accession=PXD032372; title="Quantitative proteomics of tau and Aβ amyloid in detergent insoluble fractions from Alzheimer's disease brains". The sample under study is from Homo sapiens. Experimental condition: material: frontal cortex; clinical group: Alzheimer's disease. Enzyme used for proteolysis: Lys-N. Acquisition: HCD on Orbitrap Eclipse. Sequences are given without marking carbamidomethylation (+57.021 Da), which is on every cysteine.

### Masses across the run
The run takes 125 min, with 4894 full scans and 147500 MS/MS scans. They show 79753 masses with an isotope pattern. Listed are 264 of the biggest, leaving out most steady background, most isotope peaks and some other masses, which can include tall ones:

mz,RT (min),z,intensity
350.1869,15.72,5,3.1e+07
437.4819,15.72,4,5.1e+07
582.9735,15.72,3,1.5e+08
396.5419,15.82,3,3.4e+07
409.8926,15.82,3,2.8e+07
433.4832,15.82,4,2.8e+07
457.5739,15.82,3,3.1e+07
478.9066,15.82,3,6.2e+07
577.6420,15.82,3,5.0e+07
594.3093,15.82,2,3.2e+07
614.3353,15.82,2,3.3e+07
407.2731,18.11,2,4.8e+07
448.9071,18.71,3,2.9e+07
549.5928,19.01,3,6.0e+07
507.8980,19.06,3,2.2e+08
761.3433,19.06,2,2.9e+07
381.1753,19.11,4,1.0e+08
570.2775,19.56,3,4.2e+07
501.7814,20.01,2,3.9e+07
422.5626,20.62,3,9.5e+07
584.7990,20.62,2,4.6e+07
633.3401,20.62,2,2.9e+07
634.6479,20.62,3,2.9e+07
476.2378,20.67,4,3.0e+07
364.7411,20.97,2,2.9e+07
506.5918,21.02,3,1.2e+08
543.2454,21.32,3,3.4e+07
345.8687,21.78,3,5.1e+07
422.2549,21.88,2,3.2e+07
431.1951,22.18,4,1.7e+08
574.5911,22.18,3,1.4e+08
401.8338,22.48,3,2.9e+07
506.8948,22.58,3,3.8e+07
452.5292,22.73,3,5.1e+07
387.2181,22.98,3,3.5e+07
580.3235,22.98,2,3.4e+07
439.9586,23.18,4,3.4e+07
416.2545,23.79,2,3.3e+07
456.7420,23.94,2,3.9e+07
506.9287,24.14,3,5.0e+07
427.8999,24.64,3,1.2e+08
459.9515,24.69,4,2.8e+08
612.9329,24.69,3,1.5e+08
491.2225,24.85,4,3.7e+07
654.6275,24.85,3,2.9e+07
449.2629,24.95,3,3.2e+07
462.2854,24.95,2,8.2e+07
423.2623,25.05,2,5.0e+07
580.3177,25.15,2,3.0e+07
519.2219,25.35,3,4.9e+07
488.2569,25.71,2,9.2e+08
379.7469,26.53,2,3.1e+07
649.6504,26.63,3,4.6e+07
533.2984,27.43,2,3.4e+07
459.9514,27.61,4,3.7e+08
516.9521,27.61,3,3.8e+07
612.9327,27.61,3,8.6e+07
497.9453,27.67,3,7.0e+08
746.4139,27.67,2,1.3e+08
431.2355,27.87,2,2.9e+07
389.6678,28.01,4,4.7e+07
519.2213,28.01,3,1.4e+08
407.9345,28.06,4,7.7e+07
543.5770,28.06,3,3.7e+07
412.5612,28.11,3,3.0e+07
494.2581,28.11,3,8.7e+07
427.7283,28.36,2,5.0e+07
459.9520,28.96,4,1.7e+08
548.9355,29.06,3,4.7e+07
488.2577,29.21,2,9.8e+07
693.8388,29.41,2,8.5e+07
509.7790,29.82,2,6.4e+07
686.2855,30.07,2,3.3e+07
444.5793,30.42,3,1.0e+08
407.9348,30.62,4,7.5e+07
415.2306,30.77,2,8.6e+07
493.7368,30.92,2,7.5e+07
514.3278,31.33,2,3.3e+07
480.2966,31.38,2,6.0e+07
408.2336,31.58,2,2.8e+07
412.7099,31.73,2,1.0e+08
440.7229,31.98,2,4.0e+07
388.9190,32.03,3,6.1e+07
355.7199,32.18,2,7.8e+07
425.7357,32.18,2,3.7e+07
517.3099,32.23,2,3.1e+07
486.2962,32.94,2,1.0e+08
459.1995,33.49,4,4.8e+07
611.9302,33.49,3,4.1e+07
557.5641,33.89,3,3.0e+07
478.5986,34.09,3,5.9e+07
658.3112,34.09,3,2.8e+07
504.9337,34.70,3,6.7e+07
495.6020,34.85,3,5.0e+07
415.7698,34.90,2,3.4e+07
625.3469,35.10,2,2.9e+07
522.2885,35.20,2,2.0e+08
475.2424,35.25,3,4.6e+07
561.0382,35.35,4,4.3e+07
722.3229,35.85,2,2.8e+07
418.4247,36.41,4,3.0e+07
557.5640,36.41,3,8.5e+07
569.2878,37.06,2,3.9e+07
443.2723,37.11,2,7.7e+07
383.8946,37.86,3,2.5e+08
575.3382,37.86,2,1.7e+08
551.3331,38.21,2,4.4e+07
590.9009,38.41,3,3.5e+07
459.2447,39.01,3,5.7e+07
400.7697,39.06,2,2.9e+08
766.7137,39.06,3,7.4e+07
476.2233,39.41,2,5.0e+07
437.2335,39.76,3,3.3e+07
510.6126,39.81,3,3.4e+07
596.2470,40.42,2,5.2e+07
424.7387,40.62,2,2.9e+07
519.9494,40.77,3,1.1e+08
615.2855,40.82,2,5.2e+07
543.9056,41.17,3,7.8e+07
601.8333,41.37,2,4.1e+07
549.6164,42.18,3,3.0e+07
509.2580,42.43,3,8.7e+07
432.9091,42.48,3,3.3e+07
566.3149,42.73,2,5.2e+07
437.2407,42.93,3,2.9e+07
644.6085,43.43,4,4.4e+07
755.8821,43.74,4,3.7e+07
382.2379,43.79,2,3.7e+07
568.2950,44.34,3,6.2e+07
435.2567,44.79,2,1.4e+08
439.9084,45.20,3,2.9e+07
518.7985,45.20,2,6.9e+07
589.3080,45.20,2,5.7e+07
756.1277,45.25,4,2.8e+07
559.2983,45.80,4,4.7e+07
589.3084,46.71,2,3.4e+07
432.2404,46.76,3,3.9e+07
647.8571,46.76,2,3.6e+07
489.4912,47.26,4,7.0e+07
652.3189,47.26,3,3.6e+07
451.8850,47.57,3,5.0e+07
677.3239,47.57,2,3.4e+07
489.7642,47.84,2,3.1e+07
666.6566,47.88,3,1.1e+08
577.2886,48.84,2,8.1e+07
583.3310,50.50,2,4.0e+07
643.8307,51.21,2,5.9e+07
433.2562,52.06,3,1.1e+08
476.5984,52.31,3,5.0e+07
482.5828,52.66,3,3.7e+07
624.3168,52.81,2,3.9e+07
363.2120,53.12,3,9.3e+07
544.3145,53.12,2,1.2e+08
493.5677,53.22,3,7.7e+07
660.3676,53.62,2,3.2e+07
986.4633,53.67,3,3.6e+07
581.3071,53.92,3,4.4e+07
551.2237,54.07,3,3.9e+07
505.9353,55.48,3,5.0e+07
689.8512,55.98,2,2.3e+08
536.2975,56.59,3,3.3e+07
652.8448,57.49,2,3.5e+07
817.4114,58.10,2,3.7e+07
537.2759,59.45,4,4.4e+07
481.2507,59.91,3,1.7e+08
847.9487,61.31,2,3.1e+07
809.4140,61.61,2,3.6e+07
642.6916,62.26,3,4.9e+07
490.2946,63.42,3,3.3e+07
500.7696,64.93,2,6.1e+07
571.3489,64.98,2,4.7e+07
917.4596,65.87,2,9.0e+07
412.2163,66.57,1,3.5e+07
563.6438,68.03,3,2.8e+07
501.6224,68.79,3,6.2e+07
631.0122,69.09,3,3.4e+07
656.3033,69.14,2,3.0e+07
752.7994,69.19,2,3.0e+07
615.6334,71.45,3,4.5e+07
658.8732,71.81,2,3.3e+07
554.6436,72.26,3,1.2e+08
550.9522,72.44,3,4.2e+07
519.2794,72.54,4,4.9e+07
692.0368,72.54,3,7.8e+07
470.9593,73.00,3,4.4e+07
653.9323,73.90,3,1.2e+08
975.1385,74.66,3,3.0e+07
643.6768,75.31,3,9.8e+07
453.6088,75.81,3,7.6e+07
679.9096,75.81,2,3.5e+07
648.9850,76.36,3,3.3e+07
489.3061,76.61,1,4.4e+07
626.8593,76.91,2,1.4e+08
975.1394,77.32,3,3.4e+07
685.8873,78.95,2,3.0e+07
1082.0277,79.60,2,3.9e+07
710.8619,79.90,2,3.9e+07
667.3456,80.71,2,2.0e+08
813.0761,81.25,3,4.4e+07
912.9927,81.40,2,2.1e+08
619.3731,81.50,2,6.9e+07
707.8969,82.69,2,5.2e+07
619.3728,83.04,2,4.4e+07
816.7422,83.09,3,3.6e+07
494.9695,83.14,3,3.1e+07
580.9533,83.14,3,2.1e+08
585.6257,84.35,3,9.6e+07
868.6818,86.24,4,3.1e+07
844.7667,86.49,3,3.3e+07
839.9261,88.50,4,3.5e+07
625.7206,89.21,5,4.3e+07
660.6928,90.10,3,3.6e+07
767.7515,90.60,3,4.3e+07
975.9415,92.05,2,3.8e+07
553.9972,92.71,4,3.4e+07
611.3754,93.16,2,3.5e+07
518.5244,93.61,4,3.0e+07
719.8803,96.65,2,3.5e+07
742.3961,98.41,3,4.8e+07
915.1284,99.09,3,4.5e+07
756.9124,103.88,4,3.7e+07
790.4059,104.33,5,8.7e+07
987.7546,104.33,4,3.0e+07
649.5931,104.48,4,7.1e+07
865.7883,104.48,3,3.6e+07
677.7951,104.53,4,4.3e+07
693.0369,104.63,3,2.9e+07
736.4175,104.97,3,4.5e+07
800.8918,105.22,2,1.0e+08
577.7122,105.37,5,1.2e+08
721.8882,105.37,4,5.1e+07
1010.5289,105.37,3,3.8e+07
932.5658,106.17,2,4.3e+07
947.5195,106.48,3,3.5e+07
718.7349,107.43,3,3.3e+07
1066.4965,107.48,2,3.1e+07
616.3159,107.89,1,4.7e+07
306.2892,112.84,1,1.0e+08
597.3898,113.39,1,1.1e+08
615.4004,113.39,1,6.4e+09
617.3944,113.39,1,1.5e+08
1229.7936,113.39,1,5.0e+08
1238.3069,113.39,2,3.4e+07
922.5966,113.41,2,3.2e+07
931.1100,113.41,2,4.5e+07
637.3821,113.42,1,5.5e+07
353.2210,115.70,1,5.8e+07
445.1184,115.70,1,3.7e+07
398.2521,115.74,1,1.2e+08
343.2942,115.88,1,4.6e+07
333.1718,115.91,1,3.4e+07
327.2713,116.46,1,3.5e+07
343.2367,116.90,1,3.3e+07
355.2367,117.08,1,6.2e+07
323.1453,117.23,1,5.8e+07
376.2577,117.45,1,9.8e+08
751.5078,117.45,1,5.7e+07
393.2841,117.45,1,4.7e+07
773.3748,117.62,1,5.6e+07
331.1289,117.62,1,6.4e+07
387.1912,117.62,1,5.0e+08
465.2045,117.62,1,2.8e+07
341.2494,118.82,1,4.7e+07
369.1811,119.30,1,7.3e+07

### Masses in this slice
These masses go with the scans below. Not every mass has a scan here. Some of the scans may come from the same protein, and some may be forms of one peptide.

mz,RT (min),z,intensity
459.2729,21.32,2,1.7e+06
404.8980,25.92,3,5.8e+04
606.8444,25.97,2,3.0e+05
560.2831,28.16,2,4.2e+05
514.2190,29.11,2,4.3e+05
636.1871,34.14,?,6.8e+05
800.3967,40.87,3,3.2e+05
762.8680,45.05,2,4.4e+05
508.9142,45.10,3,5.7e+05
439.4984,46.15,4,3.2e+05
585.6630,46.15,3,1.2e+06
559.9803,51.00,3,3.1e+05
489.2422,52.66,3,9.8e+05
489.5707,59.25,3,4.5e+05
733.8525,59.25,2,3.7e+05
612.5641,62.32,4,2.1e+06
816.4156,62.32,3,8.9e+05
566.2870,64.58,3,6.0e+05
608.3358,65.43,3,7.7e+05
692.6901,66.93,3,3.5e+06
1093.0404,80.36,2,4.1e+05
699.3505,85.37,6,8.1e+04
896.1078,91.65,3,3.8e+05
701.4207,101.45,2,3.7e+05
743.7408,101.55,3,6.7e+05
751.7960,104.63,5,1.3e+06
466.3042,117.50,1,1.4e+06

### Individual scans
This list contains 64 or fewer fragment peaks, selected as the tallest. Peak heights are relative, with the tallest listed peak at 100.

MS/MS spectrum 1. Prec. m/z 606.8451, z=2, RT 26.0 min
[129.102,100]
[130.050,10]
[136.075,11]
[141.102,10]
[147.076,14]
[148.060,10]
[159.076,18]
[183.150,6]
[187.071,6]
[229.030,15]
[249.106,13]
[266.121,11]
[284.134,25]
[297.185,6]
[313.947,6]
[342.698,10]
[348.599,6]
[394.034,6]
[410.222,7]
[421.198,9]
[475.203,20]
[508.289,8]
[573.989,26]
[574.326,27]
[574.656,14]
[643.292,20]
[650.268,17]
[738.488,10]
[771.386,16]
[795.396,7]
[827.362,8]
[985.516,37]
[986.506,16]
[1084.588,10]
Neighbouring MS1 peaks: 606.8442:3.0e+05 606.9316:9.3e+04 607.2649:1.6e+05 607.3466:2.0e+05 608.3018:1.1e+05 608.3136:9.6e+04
Hits:
1. KVTIKPAPETE (prob. 99%)
Assignments:
m/z 130.050: y(1)-H2O
m/z 148.060: y(1)
m/z 249.106: y(2)
m/z 475.203: y(4)
m/z 643.292: y(6)
m/z 738.488: b(7)
m/z 771.386: y(7)
m/z 985.516: y(9)
m/z 1084.588: y(10)

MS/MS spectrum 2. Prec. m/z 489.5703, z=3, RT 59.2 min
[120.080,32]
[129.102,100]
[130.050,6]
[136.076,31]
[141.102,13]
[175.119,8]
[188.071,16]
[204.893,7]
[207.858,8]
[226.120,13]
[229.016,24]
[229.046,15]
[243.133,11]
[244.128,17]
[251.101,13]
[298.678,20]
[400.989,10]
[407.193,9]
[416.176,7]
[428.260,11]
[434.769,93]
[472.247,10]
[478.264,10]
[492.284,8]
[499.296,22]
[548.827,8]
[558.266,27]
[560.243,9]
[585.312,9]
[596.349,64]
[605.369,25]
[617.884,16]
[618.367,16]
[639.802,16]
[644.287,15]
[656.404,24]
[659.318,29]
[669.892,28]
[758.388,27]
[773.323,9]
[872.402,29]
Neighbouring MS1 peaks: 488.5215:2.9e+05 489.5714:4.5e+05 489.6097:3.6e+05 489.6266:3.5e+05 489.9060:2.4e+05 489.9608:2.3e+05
Hits:
1. KN[+0.9840]GDLDEVKDYVA (prob. 98%)
Assignments:
m/z 136.076: imm(Y)
m/z 226.120: b(2)-H2O
m/z 244.128: b(2)
m/z 416.176: b(4)
m/z 558.266: b(10) 2+
m/z 639.802: b(11) 2+
m/z 644.287: b(6)
m/z 773.323: b(7)
m/z 872.402: b(8)

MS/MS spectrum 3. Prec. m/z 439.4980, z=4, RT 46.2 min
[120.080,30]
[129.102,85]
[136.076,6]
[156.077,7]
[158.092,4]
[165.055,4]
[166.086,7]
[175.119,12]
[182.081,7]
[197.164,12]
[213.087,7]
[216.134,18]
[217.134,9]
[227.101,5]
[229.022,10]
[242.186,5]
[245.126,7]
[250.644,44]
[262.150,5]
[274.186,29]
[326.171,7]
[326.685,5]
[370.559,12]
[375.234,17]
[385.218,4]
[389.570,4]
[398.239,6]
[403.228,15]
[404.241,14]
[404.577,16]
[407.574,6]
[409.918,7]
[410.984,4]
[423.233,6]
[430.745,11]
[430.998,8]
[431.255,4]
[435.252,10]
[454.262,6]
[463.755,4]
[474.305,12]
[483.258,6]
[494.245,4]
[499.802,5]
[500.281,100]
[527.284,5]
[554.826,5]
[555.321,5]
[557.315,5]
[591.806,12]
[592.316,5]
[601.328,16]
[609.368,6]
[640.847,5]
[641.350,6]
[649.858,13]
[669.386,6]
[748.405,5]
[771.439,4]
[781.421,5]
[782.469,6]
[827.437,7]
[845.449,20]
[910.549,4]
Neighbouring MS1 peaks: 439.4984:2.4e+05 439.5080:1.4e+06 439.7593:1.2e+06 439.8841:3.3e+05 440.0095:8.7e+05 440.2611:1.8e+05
Hits:
1. KRIPIEDGSGEVVLSR (prob. 90%)
Assignments:
m/z 158.092: y(1)-NH3
m/z 175.119: y(1)
m/z 245.126: y(2)-NH3
m/z 262.150: y(2)
m/z 375.234: y(3)
m/z 474.305: y(4)
m/z 527.284: b(10) 2+
m/z 591.806: b(11) 2+
m/z 641.350: b(12) 2+
Likely interfering peptide: KISKPDLKPFTPEVR [z=4] - b(2) 242.186, y(2) 274.186, y(3) 403.228, y(4) 500.281, y(5) 601.328, b(6) 669.386, b(7) 782.469, y(7) 845.449

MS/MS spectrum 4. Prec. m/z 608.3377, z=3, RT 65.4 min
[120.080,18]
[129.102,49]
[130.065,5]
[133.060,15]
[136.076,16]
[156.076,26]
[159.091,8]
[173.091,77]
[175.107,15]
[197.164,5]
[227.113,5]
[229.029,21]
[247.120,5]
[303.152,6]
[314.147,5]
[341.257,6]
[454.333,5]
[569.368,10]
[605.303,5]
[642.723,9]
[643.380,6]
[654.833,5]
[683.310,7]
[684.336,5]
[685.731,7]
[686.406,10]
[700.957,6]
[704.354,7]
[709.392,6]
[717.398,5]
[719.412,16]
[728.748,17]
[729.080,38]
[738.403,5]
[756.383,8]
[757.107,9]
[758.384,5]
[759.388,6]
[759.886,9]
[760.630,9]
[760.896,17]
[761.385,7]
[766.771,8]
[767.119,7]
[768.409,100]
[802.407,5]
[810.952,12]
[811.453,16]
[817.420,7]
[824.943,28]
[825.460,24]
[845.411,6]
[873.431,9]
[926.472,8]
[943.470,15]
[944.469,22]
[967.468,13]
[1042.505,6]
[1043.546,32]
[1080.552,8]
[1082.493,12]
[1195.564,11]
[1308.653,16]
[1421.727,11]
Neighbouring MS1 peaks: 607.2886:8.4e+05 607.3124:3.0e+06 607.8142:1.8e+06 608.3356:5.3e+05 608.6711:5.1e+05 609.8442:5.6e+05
Hits:
1. KVLLDGVQNPRAEDLVG (prob. 90%)
Assignments:
m/z 175.107: y(2)
m/z 341.257: b(3)
m/z 454.333: b(4)
m/z 569.368: b(5)
m/z 759.388: y(7)
m/z 759.886: b(14)-NH3 2+
m/z 768.409: b(14) 2+
m/z 824.943: b(15) 2+
m/z 1080.552: y(10)-H2O

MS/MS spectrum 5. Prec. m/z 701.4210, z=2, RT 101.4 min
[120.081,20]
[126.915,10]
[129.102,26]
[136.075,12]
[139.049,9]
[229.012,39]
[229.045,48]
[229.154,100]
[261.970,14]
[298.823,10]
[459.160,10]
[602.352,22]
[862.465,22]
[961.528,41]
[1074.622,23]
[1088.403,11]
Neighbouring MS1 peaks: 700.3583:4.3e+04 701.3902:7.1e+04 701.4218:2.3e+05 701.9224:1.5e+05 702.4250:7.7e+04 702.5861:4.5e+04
Hits:
1. KSSLSVPYVIVPL (prob. 90%)
Assignments:
m/z 136.075: imm(Y)
m/z 229.154: y(2)
m/z 602.352: b(6)
m/z 862.465: b(8)
m/z 961.528: b(9)
m/z 1074.622: b(10)

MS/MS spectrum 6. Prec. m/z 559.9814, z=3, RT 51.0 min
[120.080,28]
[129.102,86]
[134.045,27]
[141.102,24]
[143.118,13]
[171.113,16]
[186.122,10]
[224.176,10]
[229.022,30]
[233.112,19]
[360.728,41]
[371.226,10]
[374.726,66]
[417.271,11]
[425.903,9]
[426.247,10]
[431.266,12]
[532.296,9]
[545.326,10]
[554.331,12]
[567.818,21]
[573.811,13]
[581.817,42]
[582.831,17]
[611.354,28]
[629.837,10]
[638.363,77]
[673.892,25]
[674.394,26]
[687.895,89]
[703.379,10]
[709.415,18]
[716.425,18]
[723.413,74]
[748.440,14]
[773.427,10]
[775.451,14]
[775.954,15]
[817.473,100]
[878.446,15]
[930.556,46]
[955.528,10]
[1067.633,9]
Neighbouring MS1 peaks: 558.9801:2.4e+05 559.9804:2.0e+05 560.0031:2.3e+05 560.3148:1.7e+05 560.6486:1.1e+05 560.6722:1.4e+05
Hits:
1. KIEGDHGARVVLVAVD (prob. 90%)
Assignments:
m/z 134.045: y(1)
m/z 224.176: b(2)-H2O
m/z 233.112: y(2)
m/z 371.226: b(3)
m/z 581.817: b(11) 2+
m/z 629.837: b(12)-NH3 2+
m/z 638.363: b(12) 2+
m/z 687.895: b(13) 2+
m/z 723.413: b(14) 2+

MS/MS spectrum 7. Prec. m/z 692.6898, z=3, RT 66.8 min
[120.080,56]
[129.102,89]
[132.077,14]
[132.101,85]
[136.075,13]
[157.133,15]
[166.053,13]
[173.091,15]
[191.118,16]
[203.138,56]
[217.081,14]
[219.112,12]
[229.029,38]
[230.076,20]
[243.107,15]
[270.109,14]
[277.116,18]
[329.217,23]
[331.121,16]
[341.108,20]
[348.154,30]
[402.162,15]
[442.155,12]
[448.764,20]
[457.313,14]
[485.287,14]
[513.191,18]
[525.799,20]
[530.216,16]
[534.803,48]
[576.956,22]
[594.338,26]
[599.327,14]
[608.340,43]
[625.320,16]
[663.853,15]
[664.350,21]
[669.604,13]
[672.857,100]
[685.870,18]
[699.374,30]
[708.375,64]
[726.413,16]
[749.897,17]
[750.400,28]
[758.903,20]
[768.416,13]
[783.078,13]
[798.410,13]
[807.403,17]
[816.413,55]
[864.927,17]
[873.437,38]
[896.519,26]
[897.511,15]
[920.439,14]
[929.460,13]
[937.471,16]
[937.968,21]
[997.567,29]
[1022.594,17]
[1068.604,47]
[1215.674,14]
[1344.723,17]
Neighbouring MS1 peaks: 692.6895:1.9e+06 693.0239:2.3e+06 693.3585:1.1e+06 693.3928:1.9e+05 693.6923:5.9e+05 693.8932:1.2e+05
Hits:
1. KTVKGPDGLTAFEATDNQAI (prob. 99%)
Assignments:
m/z 120.080: imm(F)
m/z 132.101: y(1)
m/z 173.091: int TA
m/z 191.118: int AF-CO
m/z 203.138: y(2)
m/z 217.081: int TD
m/z 219.112: int AF
m/z 230.076: int DN
m/z 243.107: int NQ
m/z 270.109: int GPD
m/z 277.116: int FE
m/z 329.217: b(3)
m/z 348.154: int AFE
m/z 402.162: int ATDN
m/z 448.764: b(9) 2+
m/z 457.313: b(4)
m/z 525.799: b(11)-H2O 2+
m/z 534.803: b(11) 2+
m/z 599.327: b(12)-H2O 2+
m/z 608.340: b(12) 2+
m/z 663.853: b(13)-H2O 2+
m/z 664.350: b(13)-NH3 2+
m/z 672.857: b(13) 2+
m/z 699.374: b(14)-H2O 2+
m/z 708.375: b(14) 2+
m/z 726.413: b(7)
m/z 749.897: b(15)-H2O 2+
m/z 750.400: b(15)-NH3 2+
m/z 758.903: b(15) 2+
m/z 807.403: b(16)-H2O 2+
m/z 816.413: b(16) 2+
m/z 864.927: b(17)-NH3 2+
m/z 873.437: b(17) 2+
m/z 896.519: b(9)
m/z 937.471: b(18) 2+
m/z 937.968: b(18) 2+ M+1
m/z 997.567: b(10)
m/z 1068.604: b(11)
m/z 1215.674: b(12)
m/z 1344.723: b(13)

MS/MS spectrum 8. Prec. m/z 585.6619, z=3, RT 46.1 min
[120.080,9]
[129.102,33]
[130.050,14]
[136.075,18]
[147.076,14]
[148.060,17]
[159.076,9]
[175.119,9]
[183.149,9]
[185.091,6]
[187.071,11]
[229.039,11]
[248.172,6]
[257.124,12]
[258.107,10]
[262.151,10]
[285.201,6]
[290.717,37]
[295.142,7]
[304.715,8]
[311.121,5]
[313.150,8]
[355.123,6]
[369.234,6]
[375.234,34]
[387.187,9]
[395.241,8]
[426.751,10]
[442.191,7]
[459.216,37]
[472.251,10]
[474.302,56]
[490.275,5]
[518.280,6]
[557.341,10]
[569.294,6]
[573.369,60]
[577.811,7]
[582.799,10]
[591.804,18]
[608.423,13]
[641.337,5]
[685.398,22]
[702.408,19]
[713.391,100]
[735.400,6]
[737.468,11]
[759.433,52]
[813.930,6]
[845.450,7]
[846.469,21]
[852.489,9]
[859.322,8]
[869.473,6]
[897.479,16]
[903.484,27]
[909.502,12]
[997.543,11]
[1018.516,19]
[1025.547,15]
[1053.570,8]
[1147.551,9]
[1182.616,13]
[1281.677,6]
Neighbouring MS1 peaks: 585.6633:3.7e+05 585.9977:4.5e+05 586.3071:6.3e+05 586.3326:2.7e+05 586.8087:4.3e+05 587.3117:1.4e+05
Same neutral mass as scan 3, in a different charge state and at about the same time. Shared peaks include scan 3's b(11) 2+, b(12) 2+, y(1), y(2), y(3) and y(4).
Hits:
1. KRIPIEDGSGEVVLSR (prob. 99%)
Assignments:
m/z 159.076: int GE-CO
m/z 175.119: y(1)
m/z 187.071: int GE
m/z 248.172: b(4) 2+
m/z 262.151: y(2)
m/z 285.201: b(2)
m/z 304.715: b(5) 2+
m/z 369.234: b(6) 2+
m/z 375.234: y(3)
m/z 426.751: b(7) 2+
m/z 474.302: y(4)
m/z 518.280: b(10)-H2O 2+
m/z 573.369: y(5)
m/z 582.799: b(11)-H2O 2+
m/z 591.804: b(11) 2+
m/z 608.423: b(5)
m/z 641.337: b(12) 2+
m/z 685.398: y(6)-NH3
m/z 702.408: y(6)
m/z 737.468: b(6)
m/z 759.433: y(7)
m/z 813.930: y(15) 2+
m/z 846.469: y(8)
m/z 852.489: b(7)
m/z 903.484: y(9)
m/z 909.502: b(8)
m/z 1018.516: y(10)
m/z 1053.570: b(10)
m/z 1147.551: y(11)
m/z 1182.616: b(11)
m/z 1281.677: b(12)

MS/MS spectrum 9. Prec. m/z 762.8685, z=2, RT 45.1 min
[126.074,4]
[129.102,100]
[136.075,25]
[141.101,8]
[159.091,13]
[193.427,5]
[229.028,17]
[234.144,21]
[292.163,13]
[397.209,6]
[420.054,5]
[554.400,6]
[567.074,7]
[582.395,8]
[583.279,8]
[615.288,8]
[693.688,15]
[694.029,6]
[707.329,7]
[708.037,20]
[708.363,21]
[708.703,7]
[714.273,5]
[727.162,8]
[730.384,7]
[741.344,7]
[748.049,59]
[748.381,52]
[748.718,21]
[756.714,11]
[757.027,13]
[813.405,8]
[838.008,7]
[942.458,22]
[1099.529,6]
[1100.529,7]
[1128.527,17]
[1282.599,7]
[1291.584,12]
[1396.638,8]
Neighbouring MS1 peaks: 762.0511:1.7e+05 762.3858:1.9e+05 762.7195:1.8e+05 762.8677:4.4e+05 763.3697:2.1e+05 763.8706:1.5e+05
Hits:
1. KNLQEAEEWYKS (prob. 99%)
Assignments:
m/z 136.075: imm(Y)
m/z 159.091: imm(W)
m/z 234.144: y(2)
m/z 397.209: y(3)
m/z 583.279: y(4)
m/z 813.405: b(7)
m/z 942.458: b(8)
m/z 1100.529: a(9)
m/z 1128.527: b(9)
m/z 1282.599: y(10)
m/z 1291.584: b(10)
m/z 1396.638: y(11)

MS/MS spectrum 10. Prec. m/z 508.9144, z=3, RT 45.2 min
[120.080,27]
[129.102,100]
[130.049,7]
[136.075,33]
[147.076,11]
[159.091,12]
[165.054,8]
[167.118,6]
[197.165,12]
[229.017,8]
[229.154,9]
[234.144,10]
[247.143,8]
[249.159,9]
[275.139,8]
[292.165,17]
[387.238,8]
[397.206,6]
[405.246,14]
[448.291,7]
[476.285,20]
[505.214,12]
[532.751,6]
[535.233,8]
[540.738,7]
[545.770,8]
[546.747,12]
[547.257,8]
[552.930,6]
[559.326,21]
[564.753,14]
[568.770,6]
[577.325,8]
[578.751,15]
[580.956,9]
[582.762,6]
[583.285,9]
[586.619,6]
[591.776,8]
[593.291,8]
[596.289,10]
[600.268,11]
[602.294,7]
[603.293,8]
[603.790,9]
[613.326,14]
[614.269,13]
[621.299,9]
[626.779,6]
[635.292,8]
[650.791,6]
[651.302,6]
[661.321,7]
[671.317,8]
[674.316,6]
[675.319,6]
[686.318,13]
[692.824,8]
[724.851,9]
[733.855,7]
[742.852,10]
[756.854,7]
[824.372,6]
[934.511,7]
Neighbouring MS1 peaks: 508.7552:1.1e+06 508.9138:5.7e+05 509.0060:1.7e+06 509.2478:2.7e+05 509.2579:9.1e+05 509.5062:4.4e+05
Same neutral mass as scan 9, in a different charge state and at about the same time. Recurring here: scan 9's y(2), y(3) and y(4).
Hits:
1. KNLQEAEEWYKS (prob. 90%)
Assignments:
m/z 136.075: imm(Y)
m/z 159.091: imm(W)
m/z 234.144: y(2)
m/z 397.206: y(3)
m/z 583.285: y(4)
m/z 613.326: b(5)

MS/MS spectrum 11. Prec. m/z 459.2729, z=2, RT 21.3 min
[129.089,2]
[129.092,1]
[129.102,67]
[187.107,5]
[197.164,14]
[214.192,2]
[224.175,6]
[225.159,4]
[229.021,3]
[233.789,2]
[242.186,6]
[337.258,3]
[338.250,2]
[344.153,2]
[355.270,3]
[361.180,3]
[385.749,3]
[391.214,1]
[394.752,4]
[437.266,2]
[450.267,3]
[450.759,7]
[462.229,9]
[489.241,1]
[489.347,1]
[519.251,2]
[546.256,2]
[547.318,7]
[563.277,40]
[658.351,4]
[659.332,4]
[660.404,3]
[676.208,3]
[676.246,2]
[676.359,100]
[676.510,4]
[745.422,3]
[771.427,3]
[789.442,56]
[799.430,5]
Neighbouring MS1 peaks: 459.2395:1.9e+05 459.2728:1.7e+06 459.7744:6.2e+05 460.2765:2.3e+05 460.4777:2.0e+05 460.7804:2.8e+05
Hits:
1. KLLTTGRE (prob. 98%)
Assignments:
m/z 214.192: a(2)
m/z 224.175: b(2)-H2O
m/z 225.159: b(2)-NH3
m/z 242.186: b(2)
m/z 337.258: b(3)-H2O
m/z 344.153: y(3)-NH3
m/z 355.270: b(3)
m/z 361.180: y(3)
m/z 385.749: b(7) 2+
m/z 450.267: p-H2O 2+
m/z 450.759: p-NH3 2+
m/z 462.229: y(4)
m/z 546.256: y(5)-NH3
m/z 563.277: y(5)
m/z 658.351: y(6)-H2O
m/z 659.332: y(6)-NH3
m/z 676.359: y(6)
m/z 771.427: y(7)-H2O
m/z 789.442: y(7)

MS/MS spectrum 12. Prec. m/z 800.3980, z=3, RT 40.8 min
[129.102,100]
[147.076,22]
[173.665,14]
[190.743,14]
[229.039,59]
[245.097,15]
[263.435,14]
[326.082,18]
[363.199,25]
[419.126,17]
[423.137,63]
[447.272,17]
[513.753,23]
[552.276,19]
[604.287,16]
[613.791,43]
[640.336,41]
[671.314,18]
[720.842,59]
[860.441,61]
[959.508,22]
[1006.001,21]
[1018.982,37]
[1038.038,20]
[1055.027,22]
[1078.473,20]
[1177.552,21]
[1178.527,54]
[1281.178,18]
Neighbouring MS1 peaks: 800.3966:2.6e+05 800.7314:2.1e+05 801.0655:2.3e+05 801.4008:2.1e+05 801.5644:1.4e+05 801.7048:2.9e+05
Hits:
1. KYAPISGGDHAEVDVPKSQQATT (prob. 60%)
Assignments:
m/z 363.199: b(3)
m/z 513.753: b(10) 2+
m/z 613.791: b(12) 2+
m/z 640.336: int PKSQQA
m/z 720.842: b(14) 2+
m/z 860.441: y(8)
m/z 959.508: y(9)
m/z 1018.982: y(20) 2+

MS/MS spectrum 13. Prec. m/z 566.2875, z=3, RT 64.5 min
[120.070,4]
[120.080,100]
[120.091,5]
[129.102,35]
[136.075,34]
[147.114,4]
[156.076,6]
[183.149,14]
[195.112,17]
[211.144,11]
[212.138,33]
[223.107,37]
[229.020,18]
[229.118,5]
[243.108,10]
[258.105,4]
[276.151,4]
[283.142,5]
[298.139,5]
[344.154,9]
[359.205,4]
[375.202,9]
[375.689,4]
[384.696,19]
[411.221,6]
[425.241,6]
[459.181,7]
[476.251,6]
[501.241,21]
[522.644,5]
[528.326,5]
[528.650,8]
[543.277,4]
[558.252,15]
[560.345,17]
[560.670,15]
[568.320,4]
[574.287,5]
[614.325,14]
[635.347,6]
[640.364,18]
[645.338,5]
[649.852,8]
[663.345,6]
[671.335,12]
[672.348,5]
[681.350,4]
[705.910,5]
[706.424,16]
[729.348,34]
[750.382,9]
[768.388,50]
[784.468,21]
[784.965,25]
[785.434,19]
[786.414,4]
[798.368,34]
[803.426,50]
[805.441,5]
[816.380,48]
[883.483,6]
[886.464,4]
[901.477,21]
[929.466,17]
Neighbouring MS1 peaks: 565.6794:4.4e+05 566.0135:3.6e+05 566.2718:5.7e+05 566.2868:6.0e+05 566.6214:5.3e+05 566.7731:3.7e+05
Hits:
1. RETNLDSLPLVDTHS (prob. 99%)
Assignments:
m/z 243.108: y(2)
m/z 344.154: y(3)
m/z 359.205: a(3)
m/z 375.689: y(7)-H2O 2+
m/z 384.696: y(7) 2+
m/z 425.241: int PLVD
m/z 459.181: y(4)
m/z 501.241: b(4)
m/z 558.252: y(5)
m/z 614.325: b(5)
m/z 663.345: int PLVDTH
m/z 671.335: y(6)
m/z 729.348: b(6)
m/z 750.382: y(7)-H2O
m/z 768.388: y(7)
m/z 798.368: b(7)-H2O
m/z 816.380: b(7)
m/z 901.477: a(8)
m/z 929.466: b(8)

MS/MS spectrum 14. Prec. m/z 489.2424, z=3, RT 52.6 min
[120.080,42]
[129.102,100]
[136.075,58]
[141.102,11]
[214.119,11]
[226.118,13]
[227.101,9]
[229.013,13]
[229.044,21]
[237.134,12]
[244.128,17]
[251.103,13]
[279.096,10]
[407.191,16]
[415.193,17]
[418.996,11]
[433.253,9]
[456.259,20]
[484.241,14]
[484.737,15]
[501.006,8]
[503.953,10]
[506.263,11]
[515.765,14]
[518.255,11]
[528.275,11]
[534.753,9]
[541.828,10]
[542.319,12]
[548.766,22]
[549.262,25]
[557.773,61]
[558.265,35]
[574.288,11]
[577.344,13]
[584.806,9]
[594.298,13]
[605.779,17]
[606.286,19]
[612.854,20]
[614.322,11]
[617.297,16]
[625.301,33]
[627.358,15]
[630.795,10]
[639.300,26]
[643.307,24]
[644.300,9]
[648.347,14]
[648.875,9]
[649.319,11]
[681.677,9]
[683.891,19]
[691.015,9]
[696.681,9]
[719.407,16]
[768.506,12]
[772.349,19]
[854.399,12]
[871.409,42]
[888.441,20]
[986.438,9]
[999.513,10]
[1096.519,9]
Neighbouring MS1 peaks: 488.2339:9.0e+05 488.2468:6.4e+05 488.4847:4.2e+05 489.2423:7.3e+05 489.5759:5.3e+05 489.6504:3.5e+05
Compared with scan 2, the neutral mass is about 0.98 Da lighter. Moved by the same mass, divided by the ion's charge: scan 2's b(4) to 415.193, b(6) to 643.307, b(7) to 772.349, b(8) to 871.409, b(10) 2+ to 557.773.
Hits:
1. KNGDLDEVKDYVA (prob. 99%)
Assignments:
m/z 136.075: imm(Y)
m/z 226.118: b(2)-NH3
m/z 407.191: int KDY
m/z 415.193: b(4)
m/z 506.263: int VKDY
m/z 528.275: b(5)
m/z 548.766: b(10)-H2O 2+
m/z 549.262: b(10)-NH3 2+
m/z 557.773: b(10) 2+
m/z 625.301: b(6)-H2O
m/z 630.795: b(11)-NH3 2+
m/z 639.300: b(11) 2+
m/z 643.307: b(6)
m/z 772.349: b(7)
m/z 854.399: b(8)-NH3
m/z 871.409: b(8)
m/z 999.513: b(9)
m/z 1096.519: b(10)-H2O

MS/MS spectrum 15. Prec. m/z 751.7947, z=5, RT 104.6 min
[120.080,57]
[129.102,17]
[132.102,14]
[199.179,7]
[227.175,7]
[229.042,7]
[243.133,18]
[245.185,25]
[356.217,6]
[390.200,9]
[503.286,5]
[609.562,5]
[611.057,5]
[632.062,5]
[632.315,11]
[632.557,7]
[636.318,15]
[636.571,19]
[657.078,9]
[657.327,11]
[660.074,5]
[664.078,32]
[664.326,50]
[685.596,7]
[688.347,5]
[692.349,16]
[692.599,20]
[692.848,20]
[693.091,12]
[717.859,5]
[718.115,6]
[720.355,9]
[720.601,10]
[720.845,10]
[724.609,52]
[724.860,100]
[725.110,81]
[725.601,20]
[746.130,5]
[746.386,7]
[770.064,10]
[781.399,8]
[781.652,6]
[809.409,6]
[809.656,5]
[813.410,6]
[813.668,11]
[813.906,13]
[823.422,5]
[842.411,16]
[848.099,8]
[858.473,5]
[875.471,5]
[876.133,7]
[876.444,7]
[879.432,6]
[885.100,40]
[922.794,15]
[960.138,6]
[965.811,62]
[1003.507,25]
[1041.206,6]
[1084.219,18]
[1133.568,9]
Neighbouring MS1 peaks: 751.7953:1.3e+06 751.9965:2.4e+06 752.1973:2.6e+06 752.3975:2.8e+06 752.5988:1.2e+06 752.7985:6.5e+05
Hits:
1. KGEDVNRTLEGGRKPLHYAADCGQLEILEFLLL (prob. 90%)
Assignments:
m/z 120.080: imm(F)
m/z 132.102: y(1)
m/z 227.175: y(2)-H2O
m/z 245.185: y(2)
m/z 356.217: int LEI
m/z 390.200: int LEF
m/z 503.286: int ILEF
m/z 770.064: b(21) 3+
m/z 781.399: b(7)-H2O
m/z 823.422: b(22) 3+
m/z 842.411: b(23) 3+
m/z 885.100: b(24) 3+
m/z 922.794: b(25) 3+
m/z 965.811: b(26) 3+
m/z 1003.507: b(27) 3+
m/z 1041.206: b(28) 3+
m/z 1084.219: b(29) 3+

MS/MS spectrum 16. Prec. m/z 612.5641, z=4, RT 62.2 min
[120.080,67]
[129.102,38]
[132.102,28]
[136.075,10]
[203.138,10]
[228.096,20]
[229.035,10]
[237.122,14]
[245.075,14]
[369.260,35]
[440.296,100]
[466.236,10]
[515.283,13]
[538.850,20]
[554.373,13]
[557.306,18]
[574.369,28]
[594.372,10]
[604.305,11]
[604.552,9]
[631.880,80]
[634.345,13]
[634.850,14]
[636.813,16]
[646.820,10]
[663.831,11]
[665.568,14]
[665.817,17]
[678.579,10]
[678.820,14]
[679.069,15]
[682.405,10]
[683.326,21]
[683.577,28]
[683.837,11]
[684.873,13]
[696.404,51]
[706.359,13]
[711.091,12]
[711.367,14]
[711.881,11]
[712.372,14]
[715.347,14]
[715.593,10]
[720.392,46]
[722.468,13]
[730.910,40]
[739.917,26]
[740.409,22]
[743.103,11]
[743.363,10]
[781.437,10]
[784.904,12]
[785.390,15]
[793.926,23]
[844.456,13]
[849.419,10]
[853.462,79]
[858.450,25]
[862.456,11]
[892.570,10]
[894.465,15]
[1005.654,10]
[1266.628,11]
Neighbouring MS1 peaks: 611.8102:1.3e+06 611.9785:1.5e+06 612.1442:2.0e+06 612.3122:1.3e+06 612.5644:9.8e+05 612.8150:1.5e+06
Relative to scan 7, this peptide measures about 371.18 Da heavier. Recurring here: that scan's y(1) and y(2). Moved by the same mass, divided by the ion's charge: scan 7's b(9) 2+ to 634.345 (b(13) 2+ here), b(11) 2+ to 720.392 (b(15) 2+ here), b(12) 2+ to 793.926 (b(16) 2+ here), b(13) 2+ to 858.450 (b(17) 2+ here).
Hits:
1. KGADKTVKGPDGLTAFEATDNQAI (prob. 90%)
Assignments:
m/z 120.080: b(3)-H2O 2+
m/z 132.102: y(1)
m/z 203.138: y(2)
m/z 634.345: b(13) 2+
m/z 634.850: b(13) 2+ M+1
m/z 684.873: b(14) 2+
m/z 706.359: b(21) 3+
m/z 711.881: b(15)-NH3 2+
m/z 720.392: b(15) 2+
m/z 793.926: b(16) 2+
m/z 858.450: b(17) 2+

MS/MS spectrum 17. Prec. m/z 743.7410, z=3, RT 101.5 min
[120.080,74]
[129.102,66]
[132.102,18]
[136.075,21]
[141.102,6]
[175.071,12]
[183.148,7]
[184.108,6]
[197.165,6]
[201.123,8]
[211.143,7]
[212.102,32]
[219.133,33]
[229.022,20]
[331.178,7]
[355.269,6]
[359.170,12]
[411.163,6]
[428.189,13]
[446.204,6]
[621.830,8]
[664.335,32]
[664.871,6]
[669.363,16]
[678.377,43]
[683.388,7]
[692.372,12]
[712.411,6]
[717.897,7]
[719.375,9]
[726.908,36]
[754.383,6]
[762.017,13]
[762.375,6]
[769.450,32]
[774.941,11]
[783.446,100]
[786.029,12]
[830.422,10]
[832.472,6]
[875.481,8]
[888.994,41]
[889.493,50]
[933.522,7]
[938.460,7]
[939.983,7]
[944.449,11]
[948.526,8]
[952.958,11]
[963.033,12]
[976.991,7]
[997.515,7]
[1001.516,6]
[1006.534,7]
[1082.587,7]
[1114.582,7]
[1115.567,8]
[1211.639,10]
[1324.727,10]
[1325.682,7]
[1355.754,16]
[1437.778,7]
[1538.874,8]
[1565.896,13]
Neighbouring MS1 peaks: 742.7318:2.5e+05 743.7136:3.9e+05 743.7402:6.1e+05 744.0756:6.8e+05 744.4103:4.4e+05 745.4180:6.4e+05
Hits:
1. KLLEGEESRISLPLPNFSSL (prob. 90%)
Assignments:
m/z 120.080: imm(F)
m/z 132.102: y(1)
m/z 175.071: int SS
m/z 183.148: int LP-CO
m/z 184.108: int PN-CO
m/z 201.123: y(2)-H2O
m/z 211.143: int LP
m/z 212.102: int PN
m/z 219.133: y(2)
m/z 355.269: b(3)
m/z 359.170: int PNF
m/z 446.204: int PNFS
m/z 621.830: b(11) 2+
m/z 664.335: y(6)
m/z 669.363: b(12)-H2O 2+
m/z 678.377: b(12) 2+
m/z 717.897: b(13)-H2O 2+
m/z 726.908: b(13) 2+
m/z 774.941: b(14)-NH3 2+
m/z 783.446: b(14) 2+
m/z 888.994: b(16) 2+
m/z 889.493: b(16) 2+ M+1
m/z 997.515: b(18)-NH3 2+
m/z 1355.754: b(12)
m/z 1565.896: b(14)

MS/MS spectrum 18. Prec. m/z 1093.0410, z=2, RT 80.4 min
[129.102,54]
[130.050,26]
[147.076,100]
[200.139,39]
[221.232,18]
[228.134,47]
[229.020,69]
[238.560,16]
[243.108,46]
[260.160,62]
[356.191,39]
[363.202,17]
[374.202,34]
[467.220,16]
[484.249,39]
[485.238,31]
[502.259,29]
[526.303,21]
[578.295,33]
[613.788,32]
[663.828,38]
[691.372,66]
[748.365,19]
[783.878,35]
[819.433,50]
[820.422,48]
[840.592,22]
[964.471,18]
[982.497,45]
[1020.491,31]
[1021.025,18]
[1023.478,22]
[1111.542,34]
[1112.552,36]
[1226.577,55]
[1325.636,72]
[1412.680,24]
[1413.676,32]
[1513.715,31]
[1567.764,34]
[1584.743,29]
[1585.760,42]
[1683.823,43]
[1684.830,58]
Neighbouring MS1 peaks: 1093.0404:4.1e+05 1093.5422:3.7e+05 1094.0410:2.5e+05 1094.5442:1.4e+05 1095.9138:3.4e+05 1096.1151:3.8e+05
Hits:
1. KYAGSALQYEDVSTAVQNLQ (prob. 99%)
Assignments:
m/z 130.050: y(1)-NH3
m/z 147.076: y(1)
m/z 200.139: int VQ-CO
m/z 228.134: int VQ
m/z 243.108: int QN
m/z 260.160: y(2)
m/z 356.191: y(3)-H2O
m/z 363.202: b(3)
m/z 374.202: y(3)
m/z 484.249: y(4)-H2O
m/z 485.238: y(4)-NH3
m/z 502.259: y(4)
m/z 578.295: b(6)
m/z 613.788: b(11) 2+
m/z 691.372: b(7)
m/z 748.365: b(14)-H2O 2+
m/z 783.878: b(15)-H2O 2+
m/z 819.433: b(8)
m/z 982.497: b(9)
m/z 1111.542: b(10)
m/z 1112.552: b(10) M+1
m/z 1226.577: b(11)
m/z 1325.636: b(12)
m/z 1412.680: b(13)
m/z 1413.676: b(13) M+1
m/z 1513.715: b(14)
m/z 1584.743: b(15)
m/z 1683.823: b(16)
m/z 1684.830: b(16) M+1

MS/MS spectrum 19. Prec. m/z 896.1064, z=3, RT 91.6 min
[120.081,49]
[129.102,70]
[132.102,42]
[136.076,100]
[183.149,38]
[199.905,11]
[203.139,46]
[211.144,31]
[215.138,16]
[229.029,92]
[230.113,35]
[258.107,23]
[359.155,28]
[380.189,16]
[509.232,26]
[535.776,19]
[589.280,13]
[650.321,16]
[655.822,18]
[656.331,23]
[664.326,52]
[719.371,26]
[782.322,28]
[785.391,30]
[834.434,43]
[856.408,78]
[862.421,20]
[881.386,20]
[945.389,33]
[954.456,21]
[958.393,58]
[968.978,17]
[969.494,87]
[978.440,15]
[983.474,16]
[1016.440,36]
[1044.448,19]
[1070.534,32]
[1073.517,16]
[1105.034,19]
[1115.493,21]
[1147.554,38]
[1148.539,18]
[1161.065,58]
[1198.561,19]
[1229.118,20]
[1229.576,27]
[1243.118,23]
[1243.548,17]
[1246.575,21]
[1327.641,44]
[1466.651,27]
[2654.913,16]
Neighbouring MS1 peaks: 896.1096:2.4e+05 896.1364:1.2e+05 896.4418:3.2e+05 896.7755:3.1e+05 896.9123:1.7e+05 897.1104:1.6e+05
Hits:
1. KQLGDNEAITQEIVGCAHLENYAL (prob. 90%)
Assignments:
m/z 120.081: b(2)-H2O 2+
m/z 132.102: y(1)
m/z 136.076: imm(Y)
m/z 203.139: y(2)
m/z 215.138: int IT
m/z 230.113: int TQ
m/z 258.107: int QE
m/z 359.155: int TQE
m/z 380.189: int HLE
m/z 535.776: b(10) 2+
m/z 655.822: b(12)-NH3 2+
m/z 656.331: b(6)
m/z 664.326: b(12) 2+
m/z 785.391: b(7)
m/z 856.408: b(8)
m/z 969.494: b(9)
m/z 1070.534: b(10)
m/z 1161.065: b(21) 2+
m/z 1229.576: y(11)-NH3
m/z 1246.575: y(11)
m/z 1327.641: b(12)

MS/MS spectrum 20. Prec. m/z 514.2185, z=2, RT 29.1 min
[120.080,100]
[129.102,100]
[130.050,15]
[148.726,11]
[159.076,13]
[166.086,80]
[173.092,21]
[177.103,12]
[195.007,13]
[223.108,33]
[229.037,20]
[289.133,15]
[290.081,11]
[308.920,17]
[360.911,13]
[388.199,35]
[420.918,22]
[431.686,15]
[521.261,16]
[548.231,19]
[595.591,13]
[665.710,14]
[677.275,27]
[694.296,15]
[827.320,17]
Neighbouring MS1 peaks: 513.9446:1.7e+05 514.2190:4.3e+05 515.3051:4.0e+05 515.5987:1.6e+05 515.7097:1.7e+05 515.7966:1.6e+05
Hits:
1. KCVCEQGF (prob. 99%)
Assignments:
m/z 120.080: imm(F)
m/z 166.086: y(1)
m/z 223.108: y(2)
m/z 289.133: b(2)
m/z 290.081: int CE
m/z 388.199: b(3)
m/z 431.686: b(7) 2+
m/z 548.231: b(4)
m/z 677.275: b(5)

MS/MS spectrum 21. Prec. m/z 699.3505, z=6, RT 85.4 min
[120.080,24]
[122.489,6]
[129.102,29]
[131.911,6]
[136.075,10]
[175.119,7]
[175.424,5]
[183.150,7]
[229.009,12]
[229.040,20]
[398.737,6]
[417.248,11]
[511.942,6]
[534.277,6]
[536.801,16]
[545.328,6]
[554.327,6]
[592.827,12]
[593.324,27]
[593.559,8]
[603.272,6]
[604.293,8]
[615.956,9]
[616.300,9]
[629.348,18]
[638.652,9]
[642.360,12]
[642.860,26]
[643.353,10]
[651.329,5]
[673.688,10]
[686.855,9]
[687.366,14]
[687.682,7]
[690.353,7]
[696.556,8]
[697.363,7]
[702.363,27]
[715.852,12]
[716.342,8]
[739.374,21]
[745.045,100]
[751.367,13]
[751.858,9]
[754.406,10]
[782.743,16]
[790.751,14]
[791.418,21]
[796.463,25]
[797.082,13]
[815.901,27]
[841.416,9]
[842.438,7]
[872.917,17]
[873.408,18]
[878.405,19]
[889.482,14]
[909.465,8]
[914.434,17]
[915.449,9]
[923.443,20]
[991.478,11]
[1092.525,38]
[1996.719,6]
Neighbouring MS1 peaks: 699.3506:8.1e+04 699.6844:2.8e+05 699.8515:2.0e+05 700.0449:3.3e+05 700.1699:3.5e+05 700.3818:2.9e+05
Hits:
1. KLQEEM[+15.9949]LQREEAENTLQSFRQDVDNASLARLDLER (prob. 90%)
Assignments:
m/z 120.080: imm(F)
m/z 175.119: y(1)
m/z 417.248: y(3)
m/z 536.801: y(9) 2+
m/z 615.956: b(15) 3+
m/z 629.348: y(11) 2+
m/z 651.329: b(10) 2+
m/z 686.855: y(12) 2+
m/z 702.363: y(18) 3+
m/z 715.852: b(11) 2+
m/z 745.045: y(19) 3+
m/z 751.367: b(12) 2+
m/z 782.743: y(20) 3+
m/z 815.901: b(13) 2+
m/z 872.917: b(14) 2+
m/z 914.434: b(15)-H2O 2+
m/z 923.443: b(15) 2+

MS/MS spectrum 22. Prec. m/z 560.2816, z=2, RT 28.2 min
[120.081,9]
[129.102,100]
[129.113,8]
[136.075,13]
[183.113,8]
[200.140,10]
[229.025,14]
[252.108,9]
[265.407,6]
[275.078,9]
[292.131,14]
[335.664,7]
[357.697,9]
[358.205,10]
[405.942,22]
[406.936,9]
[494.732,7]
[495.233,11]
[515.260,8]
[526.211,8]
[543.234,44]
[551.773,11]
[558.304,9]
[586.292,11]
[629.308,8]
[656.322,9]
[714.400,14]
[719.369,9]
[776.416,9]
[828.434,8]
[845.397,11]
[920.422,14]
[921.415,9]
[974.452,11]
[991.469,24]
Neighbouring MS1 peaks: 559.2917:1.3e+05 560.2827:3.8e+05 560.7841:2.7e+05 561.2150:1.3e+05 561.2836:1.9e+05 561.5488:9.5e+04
Hits:
1. KATYIHNCL (prob. 99%)
Assignments:
m/z 136.075: imm(Y)
m/z 183.113: b(2)-NH3
m/z 200.140: b(2)
m/z 252.108: int HN
m/z 275.078: int NC
m/z 292.131: y(2)
m/z 357.697: b(6) 2+
m/z 494.732: b(8) 2+
m/z 515.260: int TYIH
m/z 526.211: y(4)-NH3
m/z 543.234: y(4)
m/z 551.773: p-NH3 2+
m/z 656.322: y(5)
m/z 714.400: b(6)
m/z 828.434: b(7)
m/z 920.422: y(7)
m/z 974.452: y(8)-NH3
m/z 991.469: y(8)

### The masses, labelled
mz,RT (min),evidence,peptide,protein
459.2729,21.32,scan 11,KLLTTGRE,VTA1
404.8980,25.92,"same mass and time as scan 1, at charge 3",KVTIKPAPETE,C3
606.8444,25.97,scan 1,KVTIKPAPETE,C3
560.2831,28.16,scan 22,KATYIHNCL,VTA1
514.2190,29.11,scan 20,KCVCEQGF,TNC
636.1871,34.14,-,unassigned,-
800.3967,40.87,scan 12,KYAPISGGDHAEVDVPKSQQATT (uncertain),"TNC, if the peptide is right"
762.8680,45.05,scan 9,KNLQEAEEWYKS,VIM (or a close relative)
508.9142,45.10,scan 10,KNLQEAEEWYKS,VIM (or a close relative)
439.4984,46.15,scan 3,KRIPIEDGSGEVVLSR,C3
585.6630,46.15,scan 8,KRIPIEDGSGEVVLSR,C3
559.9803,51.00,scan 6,KIEGDHGARVVLVAVD,C3
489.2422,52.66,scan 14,KNGDLDEVKDYVA,MTPN
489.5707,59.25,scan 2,KN[+0.9840]GDLDEVKDYVA,MTPN
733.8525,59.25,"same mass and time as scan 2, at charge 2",KN[+0.9840]GDLDEVKDYVA,MTPN
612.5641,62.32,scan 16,KGADKTVKGPDGLTAFEATDNQAI,MTPN
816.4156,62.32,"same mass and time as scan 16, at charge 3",KGADKTVKGPDGLTAFEATDNQAI,MTPN
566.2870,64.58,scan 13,RETNLDSLPLVDTHS,VIM
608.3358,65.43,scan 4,KVLLDGVQNPRAEDLVG,C3
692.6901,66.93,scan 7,KTVKGPDGLTAFEATDNQAI,MTPN
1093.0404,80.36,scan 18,KYAGSALQYEDVSTAVQNLQ,VTA1
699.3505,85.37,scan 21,KLQEEM[+15.9949]LQREEAENTLQSFRQDVDNASLARLDLER,VIM
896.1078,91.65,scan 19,KQLGDNEAITQEIVGCAHLENYAL,VTA1
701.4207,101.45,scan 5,KSSLSVPYVIVPL,C3
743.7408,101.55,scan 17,KLLEGEESRISLPLPNFSSL,VIM
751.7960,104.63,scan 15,KGEDVNRTLEGGRKPLHYAADCGQLEILEFLLL,MTPN
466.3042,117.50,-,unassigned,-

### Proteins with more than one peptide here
- Scans 1, 3, 4, 5, 6 and 8: 5 peptides of Complement C3 (C3, P01024). These scans cover residues 289-321, 584-599, 891-903 and 1364-1374 of its 1663 residues.
- Scans 2, 7, 14, 15 and 16: 4 peptides of Myotrophin (MTPN, P58546). These scans cover residues 11-56 and 90-113 of its 118 residues.
- Scans 9, 10, 13, 17 and 21: 4 peptides of Vimentin (VIM, P08670). These scans cover residues 188-222, 282-293, 402-421 and 424-438 of its 466 residues. 1 of the peptides could also come from a close relative.
- Scans 11, 18, 19 and 22: 4 peptides of Vacuolar protein sorting-associated protein VTA1 homolog (VTA1, Q9NP79). These scans cover residues 72-95, 148-156, 277-296 and 300-307 of its 307 residues.